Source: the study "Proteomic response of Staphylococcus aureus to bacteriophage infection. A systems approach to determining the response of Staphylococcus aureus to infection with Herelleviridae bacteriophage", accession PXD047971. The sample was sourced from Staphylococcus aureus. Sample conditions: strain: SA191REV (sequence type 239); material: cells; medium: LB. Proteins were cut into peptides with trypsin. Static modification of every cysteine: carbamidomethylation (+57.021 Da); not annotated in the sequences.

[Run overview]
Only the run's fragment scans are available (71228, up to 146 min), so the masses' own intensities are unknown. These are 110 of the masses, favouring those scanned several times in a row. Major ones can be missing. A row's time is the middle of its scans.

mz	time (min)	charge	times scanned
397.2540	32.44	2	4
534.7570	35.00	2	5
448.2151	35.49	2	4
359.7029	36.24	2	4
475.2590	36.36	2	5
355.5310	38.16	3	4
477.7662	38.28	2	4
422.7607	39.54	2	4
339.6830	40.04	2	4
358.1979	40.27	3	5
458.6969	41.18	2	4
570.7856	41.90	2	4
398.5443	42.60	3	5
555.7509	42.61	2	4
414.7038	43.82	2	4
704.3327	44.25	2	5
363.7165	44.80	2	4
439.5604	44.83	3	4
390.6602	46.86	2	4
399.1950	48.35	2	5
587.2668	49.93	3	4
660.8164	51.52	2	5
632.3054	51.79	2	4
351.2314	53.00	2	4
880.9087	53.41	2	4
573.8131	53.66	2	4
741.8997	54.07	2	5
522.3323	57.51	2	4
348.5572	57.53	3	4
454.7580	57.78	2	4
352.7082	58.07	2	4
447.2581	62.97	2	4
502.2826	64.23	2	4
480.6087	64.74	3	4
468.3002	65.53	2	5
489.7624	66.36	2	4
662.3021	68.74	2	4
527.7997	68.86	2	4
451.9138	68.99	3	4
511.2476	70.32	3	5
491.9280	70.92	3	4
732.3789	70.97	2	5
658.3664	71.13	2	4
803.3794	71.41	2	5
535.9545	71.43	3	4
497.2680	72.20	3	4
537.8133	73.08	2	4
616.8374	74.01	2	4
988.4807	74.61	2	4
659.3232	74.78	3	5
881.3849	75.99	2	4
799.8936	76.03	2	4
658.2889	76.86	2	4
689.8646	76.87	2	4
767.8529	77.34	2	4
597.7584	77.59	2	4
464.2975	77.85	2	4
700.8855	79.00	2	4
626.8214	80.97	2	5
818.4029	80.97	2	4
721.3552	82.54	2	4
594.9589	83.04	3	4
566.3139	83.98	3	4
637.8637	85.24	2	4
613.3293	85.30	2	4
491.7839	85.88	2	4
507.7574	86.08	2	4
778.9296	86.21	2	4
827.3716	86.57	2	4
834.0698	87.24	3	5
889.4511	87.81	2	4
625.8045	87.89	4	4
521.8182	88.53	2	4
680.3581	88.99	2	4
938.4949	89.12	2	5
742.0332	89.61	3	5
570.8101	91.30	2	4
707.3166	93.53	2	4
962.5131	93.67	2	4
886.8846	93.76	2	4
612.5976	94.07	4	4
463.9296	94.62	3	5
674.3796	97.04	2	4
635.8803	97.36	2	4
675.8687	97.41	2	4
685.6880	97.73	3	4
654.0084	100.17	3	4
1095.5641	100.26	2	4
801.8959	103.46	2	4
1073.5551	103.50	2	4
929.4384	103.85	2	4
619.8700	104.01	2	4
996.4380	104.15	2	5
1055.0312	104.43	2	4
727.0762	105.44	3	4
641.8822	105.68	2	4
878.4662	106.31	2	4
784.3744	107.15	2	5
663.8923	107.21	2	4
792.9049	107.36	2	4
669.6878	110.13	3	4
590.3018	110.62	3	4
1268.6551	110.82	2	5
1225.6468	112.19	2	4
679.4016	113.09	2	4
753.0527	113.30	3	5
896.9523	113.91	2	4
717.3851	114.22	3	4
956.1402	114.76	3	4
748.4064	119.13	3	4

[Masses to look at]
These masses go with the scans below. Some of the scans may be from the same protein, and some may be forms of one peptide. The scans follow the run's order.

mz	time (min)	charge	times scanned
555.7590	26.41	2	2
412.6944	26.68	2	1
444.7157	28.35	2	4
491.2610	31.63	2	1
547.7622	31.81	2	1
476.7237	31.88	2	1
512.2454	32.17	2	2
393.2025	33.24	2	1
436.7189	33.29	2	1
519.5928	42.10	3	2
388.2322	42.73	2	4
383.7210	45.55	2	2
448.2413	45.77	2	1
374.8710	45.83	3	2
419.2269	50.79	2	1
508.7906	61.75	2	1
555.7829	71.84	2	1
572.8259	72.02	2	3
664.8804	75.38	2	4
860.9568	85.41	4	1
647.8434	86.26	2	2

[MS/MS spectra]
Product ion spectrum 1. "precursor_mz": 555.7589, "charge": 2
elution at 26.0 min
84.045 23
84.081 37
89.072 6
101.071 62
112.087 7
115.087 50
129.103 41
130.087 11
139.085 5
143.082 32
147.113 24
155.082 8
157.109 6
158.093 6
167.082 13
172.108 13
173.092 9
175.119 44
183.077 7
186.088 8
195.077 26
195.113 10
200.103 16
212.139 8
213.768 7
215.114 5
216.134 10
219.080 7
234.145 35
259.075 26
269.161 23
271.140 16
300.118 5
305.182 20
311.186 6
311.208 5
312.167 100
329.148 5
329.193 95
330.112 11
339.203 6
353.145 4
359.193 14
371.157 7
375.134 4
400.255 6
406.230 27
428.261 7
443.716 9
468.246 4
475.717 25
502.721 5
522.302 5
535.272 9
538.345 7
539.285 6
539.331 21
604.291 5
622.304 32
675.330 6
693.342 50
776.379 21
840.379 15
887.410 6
Potential peptides: {"AAQM(ox)ASETASK": "confident"}
Fragment annotation: 147.113 = y1 | 234.145 = y2 | 305.182 = y3 | 406.230 = y4 | 535.272 = y5 | 622.304 = y6 | 693.342 = y7 | 840.379 = y8 | 143.082 = b2 | 271.140 = b3 | 129.103 = y1-18 | 130.087 = y1-17 | 216.134 = y2-18 | 604.291 = y6-18 | 675.330 = y7-18 | 776.379 = y8-64 | 475.717 = y9-18^2+ | 115.087 = a2 | 84.045 = Imm-E-18 | 84.081 = Imm-K-17 | 101.071 = Imm-Q

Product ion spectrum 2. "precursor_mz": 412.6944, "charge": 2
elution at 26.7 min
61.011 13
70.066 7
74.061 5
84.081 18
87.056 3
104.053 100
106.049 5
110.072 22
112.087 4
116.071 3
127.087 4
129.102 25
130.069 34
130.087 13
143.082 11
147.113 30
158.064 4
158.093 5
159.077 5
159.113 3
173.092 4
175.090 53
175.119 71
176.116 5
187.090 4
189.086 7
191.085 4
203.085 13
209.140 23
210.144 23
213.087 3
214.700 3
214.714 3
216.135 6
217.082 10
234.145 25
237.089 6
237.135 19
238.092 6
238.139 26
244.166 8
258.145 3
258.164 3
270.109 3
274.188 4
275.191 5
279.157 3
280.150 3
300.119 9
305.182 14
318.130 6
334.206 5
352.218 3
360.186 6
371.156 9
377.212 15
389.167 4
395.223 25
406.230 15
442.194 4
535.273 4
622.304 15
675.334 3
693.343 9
Against scan 1, this peptide measures about 286.13 Da lighter. The peaks in common include scan 1's y1, y2, y3, y4, y5, y6 and y7.
Potential peptides: {"MASETASK": "confident"}
Fragment annotation: 147.113 = y1 | 234.145 = y2 | 305.182 = y3 | 406.230 = y4 | 535.273 = y5 | 622.304 = y6 | 693.343 = y7 | 203.085 = b2 | 129.102 = y1-18 | 130.087 = y1-17 | 216.135 = y2-18 | 675.334 = y7-18 | 175.090 = a2 | 300.119 = internal-SET-18 | 318.130 = internal-SET | 389.167 = internal-ASET | 74.061 = Imm-T | 84.081 = Imm-K-17 | 104.053 = Imm-M

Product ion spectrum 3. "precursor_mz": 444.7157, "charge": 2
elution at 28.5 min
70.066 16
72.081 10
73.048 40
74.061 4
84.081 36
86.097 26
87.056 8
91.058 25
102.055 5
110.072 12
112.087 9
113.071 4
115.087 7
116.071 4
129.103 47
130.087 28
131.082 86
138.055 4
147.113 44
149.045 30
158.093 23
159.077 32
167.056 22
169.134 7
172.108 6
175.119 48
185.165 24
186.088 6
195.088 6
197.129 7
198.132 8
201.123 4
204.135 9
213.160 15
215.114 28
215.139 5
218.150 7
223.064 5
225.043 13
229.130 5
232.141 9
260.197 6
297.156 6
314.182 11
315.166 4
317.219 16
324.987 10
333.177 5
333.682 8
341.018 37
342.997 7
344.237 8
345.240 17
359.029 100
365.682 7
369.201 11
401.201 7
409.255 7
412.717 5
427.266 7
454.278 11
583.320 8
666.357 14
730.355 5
Potential peptides: {"SAM(ox)EHGLK": "confident"}
Fragment annotation: 147.113 = y1 | 260.197 = y2 | 317.219 = y3 | 454.278 = y4 | 583.320 = y5 | 730.355 = y6 | 365.682 = y6^2+ | 401.201 = y7^2+ | 159.077 = b2 | 129.103 = y1-18 | 130.087 = y1-17 | 666.357 = y6-64 | 333.682 = y6-64^2+ | 369.201 = y7-64^2+ | 131.082 = a2 | 412.717 = parent-64^2+ | 84.081 = Imm-K-17 | 86.097 = Imm-L/I | 102.055 = Imm-E | 110.072 = Imm-H

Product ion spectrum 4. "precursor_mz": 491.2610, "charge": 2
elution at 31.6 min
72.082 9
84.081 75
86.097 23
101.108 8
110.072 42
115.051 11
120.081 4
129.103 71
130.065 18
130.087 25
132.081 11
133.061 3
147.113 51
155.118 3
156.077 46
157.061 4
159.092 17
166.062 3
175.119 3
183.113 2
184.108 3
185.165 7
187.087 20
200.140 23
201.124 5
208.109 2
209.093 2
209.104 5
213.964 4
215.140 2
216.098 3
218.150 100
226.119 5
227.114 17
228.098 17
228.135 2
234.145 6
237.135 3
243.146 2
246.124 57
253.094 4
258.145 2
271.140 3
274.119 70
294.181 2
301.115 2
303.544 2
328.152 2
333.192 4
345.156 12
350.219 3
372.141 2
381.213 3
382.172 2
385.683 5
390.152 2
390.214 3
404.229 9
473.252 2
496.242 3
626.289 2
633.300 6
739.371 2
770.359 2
Potential peptides: {"KNIENGVAH": "tentative"}
Fragment annotation: 156.077 = y1 | 227.114 = y2 | 626.289 = y6 | 739.371 = y7 | 243.146 = b2 | 209.104 = y2-18 | 226.119 = b2-17 | 101.108 = a1 | 72.082 = Imm-V | 84.081 = Imm-K-17 | 86.097 = Imm-L/I | 110.072 = Imm-H

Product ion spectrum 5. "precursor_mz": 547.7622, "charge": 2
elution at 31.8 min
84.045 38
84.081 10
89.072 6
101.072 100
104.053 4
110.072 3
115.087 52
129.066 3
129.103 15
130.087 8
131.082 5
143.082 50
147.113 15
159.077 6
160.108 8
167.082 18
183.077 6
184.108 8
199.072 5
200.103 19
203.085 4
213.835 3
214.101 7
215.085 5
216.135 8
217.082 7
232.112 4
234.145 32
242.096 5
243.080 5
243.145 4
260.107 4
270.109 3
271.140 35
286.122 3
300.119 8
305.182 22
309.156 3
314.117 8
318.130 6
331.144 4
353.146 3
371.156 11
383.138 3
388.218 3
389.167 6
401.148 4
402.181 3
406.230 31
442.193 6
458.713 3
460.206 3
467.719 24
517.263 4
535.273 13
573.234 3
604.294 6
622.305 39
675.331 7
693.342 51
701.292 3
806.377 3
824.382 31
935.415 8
Relative to scan 1, this peptide measures about 15.99 Da lighter. The peaks in common include that scan's b3, y1, y2, y3, y4, y5, y6 and y7. Shifted by that mass: that scan's y8 to 824.382.
Potential peptides: {"AAQMASETASK": "confident"}
Fragment annotation: 147.113 = y1 | 234.145 = y2 | 305.182 = y3 | 406.230 = y4 | 535.273 = y5 | 622.305 = y6 | 693.342 = y7 | 824.382 = y8 | 143.082 = b2 | 271.140 = b3 | 402.181 = b4 | 129.103 = y1-18 | 130.087 = y1-17 | 216.135 = y2-18 | 388.218 = y4-18 | 517.263 = y5-18 | 604.294 = y6-18 | 675.331 = y7-18 | 806.377 = y8-18 | 935.415 = y9-17 | 467.719 = y9-18^2+ | 115.087 = a2 | 243.145 = a3 | 131.082 = internal-AS-28 | 159.077 = internal-AS | 199.072 = internal-SE-18 | 200.103 = internal-AQ | 203.085 = internal-MA | 217.082 = internal-SE | 232.112 = internal-QM-28 | 260.107 = internal-QM | 300.119 = internal-SET-18 | 318.130 = internal-SET | 331.144 = internal-AQM | 389.167 = internal-ASET | 84.045 = Imm-E-18 | 84.081 = Imm-K-17 | 101.072 = Imm-Q | 104.053 = Imm-M

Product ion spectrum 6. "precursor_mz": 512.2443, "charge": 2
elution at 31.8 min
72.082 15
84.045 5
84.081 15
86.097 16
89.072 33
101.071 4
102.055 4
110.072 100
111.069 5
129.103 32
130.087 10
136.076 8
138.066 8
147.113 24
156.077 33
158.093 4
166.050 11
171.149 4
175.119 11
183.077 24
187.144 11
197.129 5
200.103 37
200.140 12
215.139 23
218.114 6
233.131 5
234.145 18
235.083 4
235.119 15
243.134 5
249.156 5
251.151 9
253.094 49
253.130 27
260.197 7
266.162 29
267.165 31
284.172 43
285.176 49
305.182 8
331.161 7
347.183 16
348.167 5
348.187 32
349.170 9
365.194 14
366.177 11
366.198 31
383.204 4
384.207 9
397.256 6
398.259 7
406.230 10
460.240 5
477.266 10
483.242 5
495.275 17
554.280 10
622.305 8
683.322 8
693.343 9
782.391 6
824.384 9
Against scan 5, the neutral mass is about 71.04 Da lighter. Recurring here: that scan's y1, y2, y3, y4, y6, y7 and y8. Moved by the same mass: scan 5's b3 to 200.103 (b2 here).
Potential peptides: {"AQMASETASK": "confident"}
Fragment annotation: 147.113 = y1 | 234.145 = y2 | 305.182 = y3 | 406.230 = y4 | 622.305 = y6 | 693.343 = y7 | 824.384 = y8 | 200.103 = b2 | 129.103 = y1-18 | 130.087 = y1-17 | 183.077 = b2-17 | 84.045 = Imm-E-18 | 84.081 = Imm-K-17 | 101.071 = Imm-Q | 102.055 = Imm-E

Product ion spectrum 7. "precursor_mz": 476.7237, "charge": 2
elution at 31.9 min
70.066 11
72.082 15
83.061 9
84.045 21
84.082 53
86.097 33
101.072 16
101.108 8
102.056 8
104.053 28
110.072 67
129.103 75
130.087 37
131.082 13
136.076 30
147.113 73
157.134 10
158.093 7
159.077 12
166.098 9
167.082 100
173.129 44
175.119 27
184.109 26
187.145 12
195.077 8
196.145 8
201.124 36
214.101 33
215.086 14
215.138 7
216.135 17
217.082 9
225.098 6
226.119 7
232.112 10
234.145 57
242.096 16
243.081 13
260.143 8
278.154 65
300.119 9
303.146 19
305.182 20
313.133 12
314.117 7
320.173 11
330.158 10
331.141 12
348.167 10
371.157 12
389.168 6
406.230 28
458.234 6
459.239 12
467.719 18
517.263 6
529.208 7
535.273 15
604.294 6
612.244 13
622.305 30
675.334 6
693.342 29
Compared with scan 6, the neutral mass is about 71.04 Da lighter. Shared peaks include that scan's y1, y2, y3, y4, y6 and y7.
Potential peptides: {"QMASETASK": "confident"}
Fragment annotation: 147.113 = y1 | 234.145 = y2 | 305.182 = y3 | 406.230 = y4 | 535.273 = y5 | 622.305 = y6 | 693.342 = y7 | 331.141 = b3 | 129.103 = y1-18 | 130.087 = y1-17 | 216.135 = y2-18 | 517.263 = y5-18 | 604.294 = y6-18 | 675.334 = y7-18 | 242.096 = b2-18 | 243.081 = b2-17 | 313.133 = b3-18 | 314.117 = b3-17 | 529.208 = b5-18 | 101.072 = a1 | 232.112 = a2 | 303.146 = a3 | 467.719 = parent-18^2+ | 389.168 = internal-ASET | 84.045 = Imm-E-18 | 84.082 = Imm-K-17 | 101.108 = Imm-K | 102.056 = Imm-E | 104.053 = Imm-M

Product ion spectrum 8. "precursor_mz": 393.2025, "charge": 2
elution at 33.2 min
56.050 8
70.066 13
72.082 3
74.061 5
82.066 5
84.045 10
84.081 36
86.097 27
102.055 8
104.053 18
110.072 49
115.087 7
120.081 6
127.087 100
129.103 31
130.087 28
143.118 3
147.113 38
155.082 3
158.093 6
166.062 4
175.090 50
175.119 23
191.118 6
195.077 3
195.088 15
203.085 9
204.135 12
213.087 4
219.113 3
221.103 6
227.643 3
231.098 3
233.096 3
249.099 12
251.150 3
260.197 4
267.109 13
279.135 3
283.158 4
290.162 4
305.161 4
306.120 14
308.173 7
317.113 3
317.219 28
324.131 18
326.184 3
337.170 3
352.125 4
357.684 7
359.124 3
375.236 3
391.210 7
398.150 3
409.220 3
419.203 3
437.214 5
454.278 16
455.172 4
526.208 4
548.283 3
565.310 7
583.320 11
Relative to scan 3, this peptide measures about 103.03 Da lighter. Recurring here: scan 3's y1, y2, y3, y4 and y5.
Potential peptides: {"AMEHGLK": "confident"}
Fragment annotation: 147.113 = y1 | 260.197 = y2 | 317.219 = y3 | 454.278 = y4 | 227.643 = y4^2+ | 583.320 = y5 | 357.684 = y6^2+ | 203.085 = b2 | 526.208 = b5 | 129.103 = y1-18 | 130.087 = y1-17 | 565.310 = y5-18 | 283.158 = y5-18^2+ | 175.090 = a2 | 195.088 = internal-HG | 249.099 = internal-EH-18 | 267.109 = internal-EH | 306.120 = internal-EHG-18 | 308.173 = internal-HGL | 324.131 = internal-EHG | 398.150 = internal-MEH | 437.214 = internal-EHGL | 455.172 = internal-MEHG | 84.045 = Imm-E-18 | 84.081 = Imm-K-17 | 86.097 = Imm-L/I | 102.055 = Imm-E | 104.053 = Imm-M | 110.072 = Imm-H

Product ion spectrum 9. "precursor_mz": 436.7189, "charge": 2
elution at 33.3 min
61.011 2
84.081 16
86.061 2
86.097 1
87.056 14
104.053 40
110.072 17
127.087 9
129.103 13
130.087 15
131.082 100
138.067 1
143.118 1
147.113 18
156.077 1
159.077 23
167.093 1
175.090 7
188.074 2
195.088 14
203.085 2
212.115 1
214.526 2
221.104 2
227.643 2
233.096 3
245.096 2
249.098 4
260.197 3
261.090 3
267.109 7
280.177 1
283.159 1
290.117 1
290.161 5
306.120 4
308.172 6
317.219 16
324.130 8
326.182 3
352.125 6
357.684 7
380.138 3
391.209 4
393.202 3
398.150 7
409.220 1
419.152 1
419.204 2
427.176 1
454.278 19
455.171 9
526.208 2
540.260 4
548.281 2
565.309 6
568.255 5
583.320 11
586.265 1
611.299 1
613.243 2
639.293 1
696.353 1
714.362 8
Relative to scan 3, the neutral mass is about 15.99 Da lighter. Recurring here: scan 3's b2, y1, y2, y3, y4 and y5. Shifted by that mass, divided by the ion's charge: scan 3's y6 to 714.362, y6^2+ to 357.684, y7^2+ to 393.202.
Potential peptides: {"SAMEHGLK": "confident"}
Fragment annotation: 147.113 = y1 | 260.197 = y2 | 317.219 = y3 | 454.278 = y4 | 227.643 = y4^2+ | 583.320 = y5 | 714.362 = y6 | 357.684 = y6^2+ | 393.202 = y7^2+ | 159.077 = b2 | 290.117 = b3 | 613.243 = b6 | 129.103 = y1-18 | 130.087 = y1-17 | 565.309 = y5-18 | 283.159 = y5-18^2+ | 696.353 = y6-18 | 131.082 = a2 | 167.093 = internal-HG-28 | 175.090 = internal-AM-28 | 195.088 = internal-HG | 203.085 = internal-AM | 233.096 = internal-ME-28 | 249.098 = internal-EH-18 | 261.090 = internal-ME | 267.109 = internal-EH | 306.120 = internal-EHG-18 | 308.172 = internal-HGL | 324.130 = internal-EHG | 380.138 = internal-MEH-18 | 398.150 = internal-MEH | 455.171 = internal-MEHG | 84.081 = Imm-K-17 | 86.097 = Imm-L/I | 104.053 = Imm-M | 110.072 = Imm-H

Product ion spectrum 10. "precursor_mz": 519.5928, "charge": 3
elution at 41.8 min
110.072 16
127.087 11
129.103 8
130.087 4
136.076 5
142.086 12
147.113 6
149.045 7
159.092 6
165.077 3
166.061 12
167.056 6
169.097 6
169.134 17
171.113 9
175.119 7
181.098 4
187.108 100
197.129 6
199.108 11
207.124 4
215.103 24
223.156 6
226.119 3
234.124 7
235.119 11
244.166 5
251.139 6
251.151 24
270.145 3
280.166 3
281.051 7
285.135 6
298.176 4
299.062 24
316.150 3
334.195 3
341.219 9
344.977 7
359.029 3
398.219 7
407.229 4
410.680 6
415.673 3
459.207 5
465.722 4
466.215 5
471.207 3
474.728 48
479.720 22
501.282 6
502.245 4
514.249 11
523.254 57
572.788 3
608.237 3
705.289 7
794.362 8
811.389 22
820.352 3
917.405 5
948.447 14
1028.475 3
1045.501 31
Potential peptides: {"DVTPVPHN(-nh3)GCRPPK": "leaning"}
Fragment annotation: 147.113 = y1 | 244.166 = y2 | 341.219 = y3 | 171.113 = y3^2+ | 811.389 = y7 | 948.447 = y8 | 474.728 = y8^2+ | 1045.501 = y9 | 523.254 = y9^2+ | 572.788 = y10^2+ | 215.103 = b2 | 316.150 = b3 | 129.103 = y1-18 | 130.087 = y1-17 | 794.362 = y7-17 | 466.215 = y8-17^2+ | 1028.475 = y9-17 | 187.108 = a2 | 169.134 = internal-PV-28 | 181.098 = internal-TP-18 | 197.129 = internal-PV | 199.108 = internal-TP | 207.124 = internal-PH-28 | 235.119 = internal-PH | 280.166 = internal-VTP-18 | 298.176 = internal-VTP | 705.289 = internal-PHN(-nh3)GCR | 110.072 = Imm-H

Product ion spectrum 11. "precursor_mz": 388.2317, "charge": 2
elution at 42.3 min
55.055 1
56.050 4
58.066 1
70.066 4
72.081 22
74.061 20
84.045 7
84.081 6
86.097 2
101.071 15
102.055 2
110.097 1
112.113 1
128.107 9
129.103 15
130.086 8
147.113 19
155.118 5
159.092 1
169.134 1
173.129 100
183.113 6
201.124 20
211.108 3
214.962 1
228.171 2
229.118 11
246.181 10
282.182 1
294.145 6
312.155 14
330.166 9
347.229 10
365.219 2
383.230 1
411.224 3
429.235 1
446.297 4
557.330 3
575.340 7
Potential peptides: {"TVEVTVK": "fairly confident", "SLEVTVK": "doubtful"}
Fragment annotation (best match): 147.113 = y1 | 246.181 = y2 | 347.229 = y3 | 446.297 = y4 | 575.340 = y5 | 201.124 = b2 | 330.166 = b3 | 429.235 = b4 | 129.103 = y1-18 | 130.086 = y1-17 | 228.171 = y2-18 | 557.330 = y5-18 | 183.113 = b2-18 | 312.155 = b3-18 | 411.224 = b4-18 | 74.061 = a1 | 173.129 = a2 | 211.108 = internal-VE-18 | 229.118 = internal-VE | 72.081 = Imm-V | 84.045 = Imm-E-18 | 84.081 = Imm-K-17 | 102.055 = Imm-E

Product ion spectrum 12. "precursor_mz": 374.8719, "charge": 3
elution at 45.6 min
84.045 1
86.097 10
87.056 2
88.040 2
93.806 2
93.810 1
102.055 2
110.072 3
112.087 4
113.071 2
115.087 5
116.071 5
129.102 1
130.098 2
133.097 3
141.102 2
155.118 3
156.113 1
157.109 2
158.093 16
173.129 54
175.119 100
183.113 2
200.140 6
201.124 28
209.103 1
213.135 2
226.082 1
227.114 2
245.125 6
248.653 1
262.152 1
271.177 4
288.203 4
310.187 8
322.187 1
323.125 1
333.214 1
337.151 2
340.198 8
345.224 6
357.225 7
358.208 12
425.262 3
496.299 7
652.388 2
Potential peptides: {"NIENGVAHIR": "confident"}
Fragment annotation: 175.119 = y1 | 288.203 = y2 | 425.262 = y3 | 213.135 = y3^2+ | 496.299 = y4 | 248.653 = y4^2+ | 652.388 = y6 | 157.109 = y1-18 | 158.093 = y1-17 | 271.177 = y2-17 | 87.056 = a1 | 200.140 = a2 | 209.103 = internal-AH | 322.187 = internal-AHI | 84.045 = Imm-E-18 | 86.097 = Imm-L/I | 102.055 = Imm-E | 110.072 = Imm-H | 112.087 = Imm-R-17

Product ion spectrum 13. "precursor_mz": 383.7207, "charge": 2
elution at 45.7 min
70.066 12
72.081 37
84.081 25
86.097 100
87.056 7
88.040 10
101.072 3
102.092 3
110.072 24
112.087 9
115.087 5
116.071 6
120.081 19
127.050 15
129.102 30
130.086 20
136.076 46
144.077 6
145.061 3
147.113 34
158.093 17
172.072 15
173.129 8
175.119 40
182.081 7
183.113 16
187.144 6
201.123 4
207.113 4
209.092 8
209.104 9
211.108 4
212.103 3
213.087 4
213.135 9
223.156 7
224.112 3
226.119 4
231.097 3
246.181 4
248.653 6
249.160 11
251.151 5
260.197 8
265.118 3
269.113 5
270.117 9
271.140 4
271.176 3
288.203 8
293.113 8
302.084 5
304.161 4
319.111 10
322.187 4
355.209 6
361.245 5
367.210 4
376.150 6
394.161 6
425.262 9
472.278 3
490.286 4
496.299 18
Compared with scan 12, this peptide measures about 356.17 Da lighter. Recurring here: that scan's y1, y2, y3, y4 and y4^2+.
Potential peptides: {"NGVAHIR": "confident"}
Fragment annotation: 175.119 = y1 | 288.203 = y2 | 425.262 = y3 | 496.299 = y4 | 248.653 = y4^2+ | 172.072 = b2 | 271.140 = b3 | 158.093 = y1-17 | 271.176 = y2-17 | 87.056 = a1 | 144.077 = a2 | 322.187 = internal-AHI | 72.081 = Imm-V | 86.097 = Imm-L/I | 110.072 = Imm-H | 112.087 = Imm-R-17

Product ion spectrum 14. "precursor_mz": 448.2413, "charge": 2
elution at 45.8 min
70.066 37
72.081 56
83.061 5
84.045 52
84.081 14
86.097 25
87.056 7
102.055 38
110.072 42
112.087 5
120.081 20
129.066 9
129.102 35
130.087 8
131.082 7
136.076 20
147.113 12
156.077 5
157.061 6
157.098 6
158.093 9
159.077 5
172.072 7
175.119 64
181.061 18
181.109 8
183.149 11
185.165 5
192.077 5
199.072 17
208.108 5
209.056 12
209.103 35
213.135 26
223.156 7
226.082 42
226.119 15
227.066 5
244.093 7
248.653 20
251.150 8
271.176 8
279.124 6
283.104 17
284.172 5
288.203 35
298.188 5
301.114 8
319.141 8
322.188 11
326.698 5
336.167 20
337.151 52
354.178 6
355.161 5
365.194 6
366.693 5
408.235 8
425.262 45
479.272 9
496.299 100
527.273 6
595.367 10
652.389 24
Against scan 13, this peptide measures about 129.04 Da heavier. Shared peaks include that scan's y1, y2, y3, y4 and y4^2+. Shifted by that mass: that scan's b2 to 301.114 (b3 here).
Potential peptides: {"ENGVAHIR": "confident"}
Fragment annotation: 175.119 = y1 | 288.203 = y2 | 425.262 = y3 | 496.299 = y4 | 248.653 = y4^2+ | 595.367 = y5 | 298.188 = y5^2+ | 652.389 = y6 | 326.698 = y6^2+ | 244.093 = b2 | 301.114 = b3 | 158.093 = y1-17 | 271.176 = y2-17 | 408.235 = y3-17 | 479.272 = y4-17 | 226.082 = b2-18 | 227.066 = b2-17 | 283.104 = b3-18 | 102.055 = a1 | 129.102 = internal-GV-28 | 157.098 = internal-GV | 172.072 = internal-NG | 181.109 = internal-AH-28 | 209.103 = internal-AH | 223.156 = internal-HI-28 | 251.150 = internal-HI | 322.188 = internal-AHI | 365.194 = internal-GVAH | 72.081 = Imm-V | 84.045 = Imm-E-18 | 86.097 = Imm-L/I | 87.056 = Imm-N | 110.072 = Imm-H | 112.087 = Imm-R-17

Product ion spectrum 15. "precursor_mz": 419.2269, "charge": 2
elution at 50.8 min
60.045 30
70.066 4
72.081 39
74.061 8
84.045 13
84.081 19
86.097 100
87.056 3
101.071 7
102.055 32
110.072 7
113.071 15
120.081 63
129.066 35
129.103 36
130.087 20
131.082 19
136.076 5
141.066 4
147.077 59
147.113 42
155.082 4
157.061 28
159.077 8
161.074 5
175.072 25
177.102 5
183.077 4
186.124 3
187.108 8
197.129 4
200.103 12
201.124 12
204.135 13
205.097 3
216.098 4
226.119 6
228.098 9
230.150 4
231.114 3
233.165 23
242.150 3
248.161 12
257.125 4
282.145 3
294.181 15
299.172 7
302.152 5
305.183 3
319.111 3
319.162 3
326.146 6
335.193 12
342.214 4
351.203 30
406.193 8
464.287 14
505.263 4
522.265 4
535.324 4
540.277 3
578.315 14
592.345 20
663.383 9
Potential peptides: {"SSAGALGFK": "confident"}
Fragment annotation: 147.113 = y1 | 294.181 = y2 | 351.203 = y3 | 464.287 = y4 | 535.324 = y5 | 592.345 = y6 | 663.383 = y7 | 175.072 = b2 | 129.103 = y1-18 | 130.087 = y1-17 | 157.061 = b2-18 | 228.098 = b3-18 | 60.045 = a1 | 147.077 = a2 | 101.071 = internal-AG-28 | 129.066 = internal-AG | 131.082 = internal-SA-28 | 141.066 = internal-SA-18 | 159.077 = internal-SA | 177.102 = internal-GF-28 | 200.103 = internal-AGA | 205.097 = internal-GF | 216.098 = internal-SAG | 242.150 = internal-GAL | 299.172 = internal-GALG | 84.081 = Imm-K-17 | 86.097 = Imm-L/I | 120.081 = Imm-F

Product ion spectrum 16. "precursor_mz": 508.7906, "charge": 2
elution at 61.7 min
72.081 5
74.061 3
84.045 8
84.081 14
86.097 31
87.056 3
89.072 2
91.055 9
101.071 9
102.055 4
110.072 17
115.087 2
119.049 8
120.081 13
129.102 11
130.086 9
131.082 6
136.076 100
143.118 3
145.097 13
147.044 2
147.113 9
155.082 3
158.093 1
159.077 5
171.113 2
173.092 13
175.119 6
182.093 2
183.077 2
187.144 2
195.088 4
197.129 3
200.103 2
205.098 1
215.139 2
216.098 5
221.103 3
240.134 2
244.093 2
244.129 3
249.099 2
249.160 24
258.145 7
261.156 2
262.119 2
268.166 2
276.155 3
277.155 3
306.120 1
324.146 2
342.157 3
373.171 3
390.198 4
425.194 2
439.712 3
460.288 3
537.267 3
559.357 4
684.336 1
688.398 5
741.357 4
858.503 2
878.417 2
Potential peptides: {"SAGLEVTAIR": "fairly confident"}
Fragment annotation: 175.119 = y1 | 460.288 = y4 | 559.357 = y5 | 688.398 = y6 | 858.503 = y8 | 159.077 = b2 | 216.098 = b3 | 158.093 = y1-17 | 131.082 = a2 | 72.081 = Imm-V | 74.061 = Imm-T | 84.045 = Imm-E-18 | 86.097 = Imm-L/I | 102.055 = Imm-E

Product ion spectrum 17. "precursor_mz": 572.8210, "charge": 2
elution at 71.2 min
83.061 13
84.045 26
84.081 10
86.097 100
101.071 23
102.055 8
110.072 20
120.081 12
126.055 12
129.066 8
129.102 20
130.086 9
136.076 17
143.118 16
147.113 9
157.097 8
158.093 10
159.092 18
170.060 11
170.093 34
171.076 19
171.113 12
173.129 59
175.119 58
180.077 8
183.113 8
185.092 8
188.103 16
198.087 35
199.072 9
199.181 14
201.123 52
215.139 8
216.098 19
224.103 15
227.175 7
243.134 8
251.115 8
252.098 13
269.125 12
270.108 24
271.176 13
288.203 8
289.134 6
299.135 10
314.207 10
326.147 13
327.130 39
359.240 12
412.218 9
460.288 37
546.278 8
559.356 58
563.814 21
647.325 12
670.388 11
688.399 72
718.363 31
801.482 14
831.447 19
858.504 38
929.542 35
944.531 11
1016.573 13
Relative to scan 16, the neutral mass is about 128.06 Da heavier. Shared peaks include scan 16's y1, y4, y5, y6 and y8.
Potential peptides: {"QSAGLEVTAIR": "confident"}
Fragment annotation: 175.119 = y1 | 288.203 = y2 | 359.240 = y3 | 460.288 = y4 | 559.356 = y5 | 688.399 = y6 | 801.482 = y7 | 858.504 = y8 | 929.542 = y9 | 1016.573 = y10 | 216.098 = b2 | 158.093 = y1-17 | 271.176 = y2-17 | 670.388 = y6-18 | 198.087 = b2-18 | 199.072 = b2-17 | 269.125 = b3-18 | 270.108 = b3-17 | 326.147 = b4-18 | 327.130 = b4-17 | 101.071 = a1 | 188.103 = a2 | 563.814 = parent-18^2+ | 129.066 = internal-AG | 143.118 = internal-GL-28 | 171.113 = internal-GL | 173.129 = internal-VT-28 | 183.113 = internal-VT-18 | 201.123 = internal-VT | 215.139 = internal-LE-28 | 243.134 = internal-LE | 84.045 = Imm-E-18 | 86.097 = Imm-L/I | 102.055 = Imm-E

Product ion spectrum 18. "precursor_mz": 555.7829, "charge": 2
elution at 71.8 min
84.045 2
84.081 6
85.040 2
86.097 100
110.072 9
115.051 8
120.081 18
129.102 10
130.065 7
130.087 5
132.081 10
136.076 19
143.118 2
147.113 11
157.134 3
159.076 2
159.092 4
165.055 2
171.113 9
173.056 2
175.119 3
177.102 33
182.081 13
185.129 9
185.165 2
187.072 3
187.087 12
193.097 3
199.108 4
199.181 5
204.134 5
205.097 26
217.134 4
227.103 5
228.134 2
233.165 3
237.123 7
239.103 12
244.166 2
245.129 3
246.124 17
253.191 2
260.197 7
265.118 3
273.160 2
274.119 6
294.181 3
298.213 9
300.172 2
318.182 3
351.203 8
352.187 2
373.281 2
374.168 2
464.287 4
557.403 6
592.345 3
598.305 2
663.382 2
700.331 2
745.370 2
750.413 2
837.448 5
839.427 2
Compared with scan 15, the neutral mass is about 273.11 Da heavier. The peaks in common include that scan's y1, y2, y3, y4, y6 and y7.
Potential peptides: {"SWSSAGALGFK": "fairly confident"}
Fragment annotation: 147.113 = y1 | 294.181 = y2 | 351.203 = y3 | 464.287 = y4 | 592.345 = y6 | 663.382 = y7 | 750.413 = y8 | 837.448 = y9 | 274.119 = b2 | 129.102 = y1-18 | 130.087 = y1-17 | 246.124 = a2 | 318.182 = internal-LGF | 84.081 = Imm-K-17 | 86.097 = Imm-L/I | 120.081 = Imm-F | 159.092 = Imm-W

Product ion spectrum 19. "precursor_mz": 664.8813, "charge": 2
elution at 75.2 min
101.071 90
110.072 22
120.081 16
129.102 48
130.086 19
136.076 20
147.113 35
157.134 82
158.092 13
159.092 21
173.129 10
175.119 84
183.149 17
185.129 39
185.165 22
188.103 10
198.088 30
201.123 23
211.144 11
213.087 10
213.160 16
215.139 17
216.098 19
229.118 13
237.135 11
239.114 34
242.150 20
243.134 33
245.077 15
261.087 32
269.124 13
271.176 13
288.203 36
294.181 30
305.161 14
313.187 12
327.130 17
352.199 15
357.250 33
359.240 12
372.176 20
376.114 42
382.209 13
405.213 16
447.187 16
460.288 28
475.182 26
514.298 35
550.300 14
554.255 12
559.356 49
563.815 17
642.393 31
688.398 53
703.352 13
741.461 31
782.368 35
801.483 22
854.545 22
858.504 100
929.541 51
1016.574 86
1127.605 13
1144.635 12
Relative to scan 17, this peptide measures about 184.12 Da heavier. Recurring here: that scan's y3, y4, y5, y6, y7, y8, y9 and y10.
Potential peptides: {"ALQSAGLEVTAIR": "confident"}
Fragment annotation: 175.119 = y1 | 288.203 = y2 | 359.240 = y3 | 460.288 = y4 | 559.356 = y5 | 688.398 = y6 | 801.483 = y7 | 858.504 = y8 | 929.541 = y9 | 1016.574 = y10 | 1144.635 = y11 | 185.129 = b2 | 313.187 = b3 | 158.092 = y1-17 | 271.176 = y2-17 | 1127.605 = y11-17 | 563.815 = y11-18^2+ | 382.209 = b4-18 | 157.134 = a2 | 173.129 = internal-VT-28 | 188.103 = internal-QS-28 | 198.088 = internal-QS-18 | 201.123 = internal-VT | 215.139 = internal-LE-28 | 216.098 = internal-QS | 229.118 = internal-EV | 242.150 = internal-LQ | 243.134 = internal-LE | 101.071 = Imm-Q
Apparently also in the isolation window: THLSDLDIANQSTLQPIK (3+, m/z 665.36): 147.113 = y1 | 239.114 = b2 | 352.199 = b3 | 357.250 = y3 | 554.255 = b5 | 782.368 = b7

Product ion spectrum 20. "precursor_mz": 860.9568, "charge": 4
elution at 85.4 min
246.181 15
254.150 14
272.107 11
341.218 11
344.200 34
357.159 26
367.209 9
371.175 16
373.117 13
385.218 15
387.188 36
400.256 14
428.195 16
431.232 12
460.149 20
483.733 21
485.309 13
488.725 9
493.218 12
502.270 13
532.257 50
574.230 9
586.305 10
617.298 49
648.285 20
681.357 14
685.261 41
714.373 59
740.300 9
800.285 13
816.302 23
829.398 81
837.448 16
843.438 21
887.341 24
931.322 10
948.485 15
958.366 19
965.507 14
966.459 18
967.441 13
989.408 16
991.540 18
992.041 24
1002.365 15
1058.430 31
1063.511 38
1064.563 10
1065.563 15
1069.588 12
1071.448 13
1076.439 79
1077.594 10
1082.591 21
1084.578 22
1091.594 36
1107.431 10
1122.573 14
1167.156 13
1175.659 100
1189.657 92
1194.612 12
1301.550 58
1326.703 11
Potential peptides: {"ESAIRALQSAGLEVTAIRDVTPVPHN(deam)GCRPPK": "fairly confident"}
Fragment annotation: 341.218 = y3 | 714.373 = y6 | 829.398 = y7 | 966.459 = y8 | 483.733 = y8^2+ | 1063.511 = y9 | 532.257 = y9^2+ | 1122.573 = y20^2+ | 1084.578 = b11 | 1326.703 = b13 | 991.540 = b19^2+ | 1091.594 = b21^2+ | 1189.657 = b23^2+ | 1082.591 = b21-18^2+ | 385.218 = internal-IRD | 992.041 = b19^2+ iso1

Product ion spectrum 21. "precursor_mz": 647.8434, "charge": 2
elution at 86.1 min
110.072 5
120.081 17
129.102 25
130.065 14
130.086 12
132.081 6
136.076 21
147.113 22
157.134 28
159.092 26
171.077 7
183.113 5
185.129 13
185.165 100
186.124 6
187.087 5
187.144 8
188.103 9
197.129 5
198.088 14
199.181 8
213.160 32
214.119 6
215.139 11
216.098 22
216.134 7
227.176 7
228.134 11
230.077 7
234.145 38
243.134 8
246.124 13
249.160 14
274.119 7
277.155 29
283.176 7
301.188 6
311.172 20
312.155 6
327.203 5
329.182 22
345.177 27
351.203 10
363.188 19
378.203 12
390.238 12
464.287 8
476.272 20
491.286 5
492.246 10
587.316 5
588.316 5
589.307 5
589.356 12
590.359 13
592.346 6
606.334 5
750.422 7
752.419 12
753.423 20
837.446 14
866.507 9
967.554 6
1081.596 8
Relative to scan 18, the neutral mass is about 184.12 Da heavier. Shared peaks include scan 18's y1, y3, y4, y6, y8 and y9.
Potential peptides: {"ALSWSSAGALGFK": "confident"}
Fragment annotation: 147.113 = y1 | 351.203 = y3 | 464.287 = y4 | 592.346 = y6 | 750.422 = y8 | 837.446 = y9 | 185.129 = b2 | 129.102 = y1-18 | 130.086 = y1-17 | 277.155 = y2-17 | 157.134 = a2 | 198.088 = internal-SAG-18 | 216.098 = internal-SAG | 120.081 = Imm-F | 159.092 = Imm-W

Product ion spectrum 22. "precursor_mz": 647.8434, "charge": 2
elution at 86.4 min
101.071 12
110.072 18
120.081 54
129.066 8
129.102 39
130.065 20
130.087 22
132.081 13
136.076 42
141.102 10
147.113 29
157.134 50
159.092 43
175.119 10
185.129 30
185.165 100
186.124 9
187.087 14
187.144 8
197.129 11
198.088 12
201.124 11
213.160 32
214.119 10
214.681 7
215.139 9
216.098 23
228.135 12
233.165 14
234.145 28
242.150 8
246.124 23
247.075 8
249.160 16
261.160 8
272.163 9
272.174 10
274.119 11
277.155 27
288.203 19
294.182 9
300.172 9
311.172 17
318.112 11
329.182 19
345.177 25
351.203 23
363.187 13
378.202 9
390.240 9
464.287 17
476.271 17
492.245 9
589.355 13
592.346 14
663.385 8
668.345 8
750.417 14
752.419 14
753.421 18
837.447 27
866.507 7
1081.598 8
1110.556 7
Same precursor as scan 21 and at about the same time. Shared peaks include scan 21's b2, y1, y3, y4, y6, y8 and y9.
Potential peptides: {"ALSWSSAGALGFK": "confident"}
Fragment annotation: 147.113 = y1 | 294.182 = y2 | 351.203 = y3 | 464.287 = y4 | 592.346 = y6 | 663.385 = y7 | 750.417 = y8 | 837.447 = y9 | 1110.556 = y11 | 185.129 = b2 | 272.163 = b3 | 129.102 = y1-18 | 130.087 = y1-17 | 277.155 = y2-17 | 157.134 = a2 | 198.088 = internal-SAG-18 | 216.098 = internal-SAG | 242.150 = internal-GAL | 120.081 = Imm-F | 159.092 = Imm-W

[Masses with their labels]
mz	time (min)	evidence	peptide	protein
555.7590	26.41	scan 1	AAQM(ox)ASETASK	rpsK
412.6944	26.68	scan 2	MASETASK	rpsK
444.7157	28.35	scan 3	SAM(ox)EHGLK	rpsK
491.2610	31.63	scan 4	KNIENGVAH (uncertain)	rpsK, if the peptide is right
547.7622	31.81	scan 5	AAQMASETASK	rpsK
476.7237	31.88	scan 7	QMASETASK	rpsK
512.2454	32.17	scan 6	AQMASETASK	rpsK
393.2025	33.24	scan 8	AMEHGLK	rpsK
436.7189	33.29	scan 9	SAMEHGLK	rpsK
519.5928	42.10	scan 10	DVTPVPHN(-nh3)GCRPPK (uncertain)	rpsK, if the peptide is right
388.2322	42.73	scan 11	TVEVTVK	rpsK
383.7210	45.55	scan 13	NGVAHIR	rpsK
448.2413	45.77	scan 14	ENGVAHIR	rpsK
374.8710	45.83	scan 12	NIENGVAHIR	rpsK
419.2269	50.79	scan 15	SSAGALGFK	rpsK
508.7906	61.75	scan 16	SAGLEVTAIR	rpsK
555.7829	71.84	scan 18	SWSSAGALGFK	rpsK
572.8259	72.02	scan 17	QSAGLEVTAIR	rpsK
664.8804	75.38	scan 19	ALQSAGLEVTAIR	rpsK
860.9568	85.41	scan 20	ESAIRALQSAGLEVTAIRDVTPVPHN(deam)GCRPPK	rpsK
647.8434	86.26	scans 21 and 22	ALSWSSAGALGFK	rpsK

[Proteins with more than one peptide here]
- Scans 1, 2, 3, 5, 6, 7, 8, 9, 11, 12, 13, 14, 15, 16, 17, 18, 19, 20, 21 and 22: 17 peptides of Small ribosomal subunit protein uS11 (rpsK, P66356). These scans cover residues 15-24, 41-53, 62-87 and 94-125 of its 129 residues. Scans 4 and 10 may belong here too.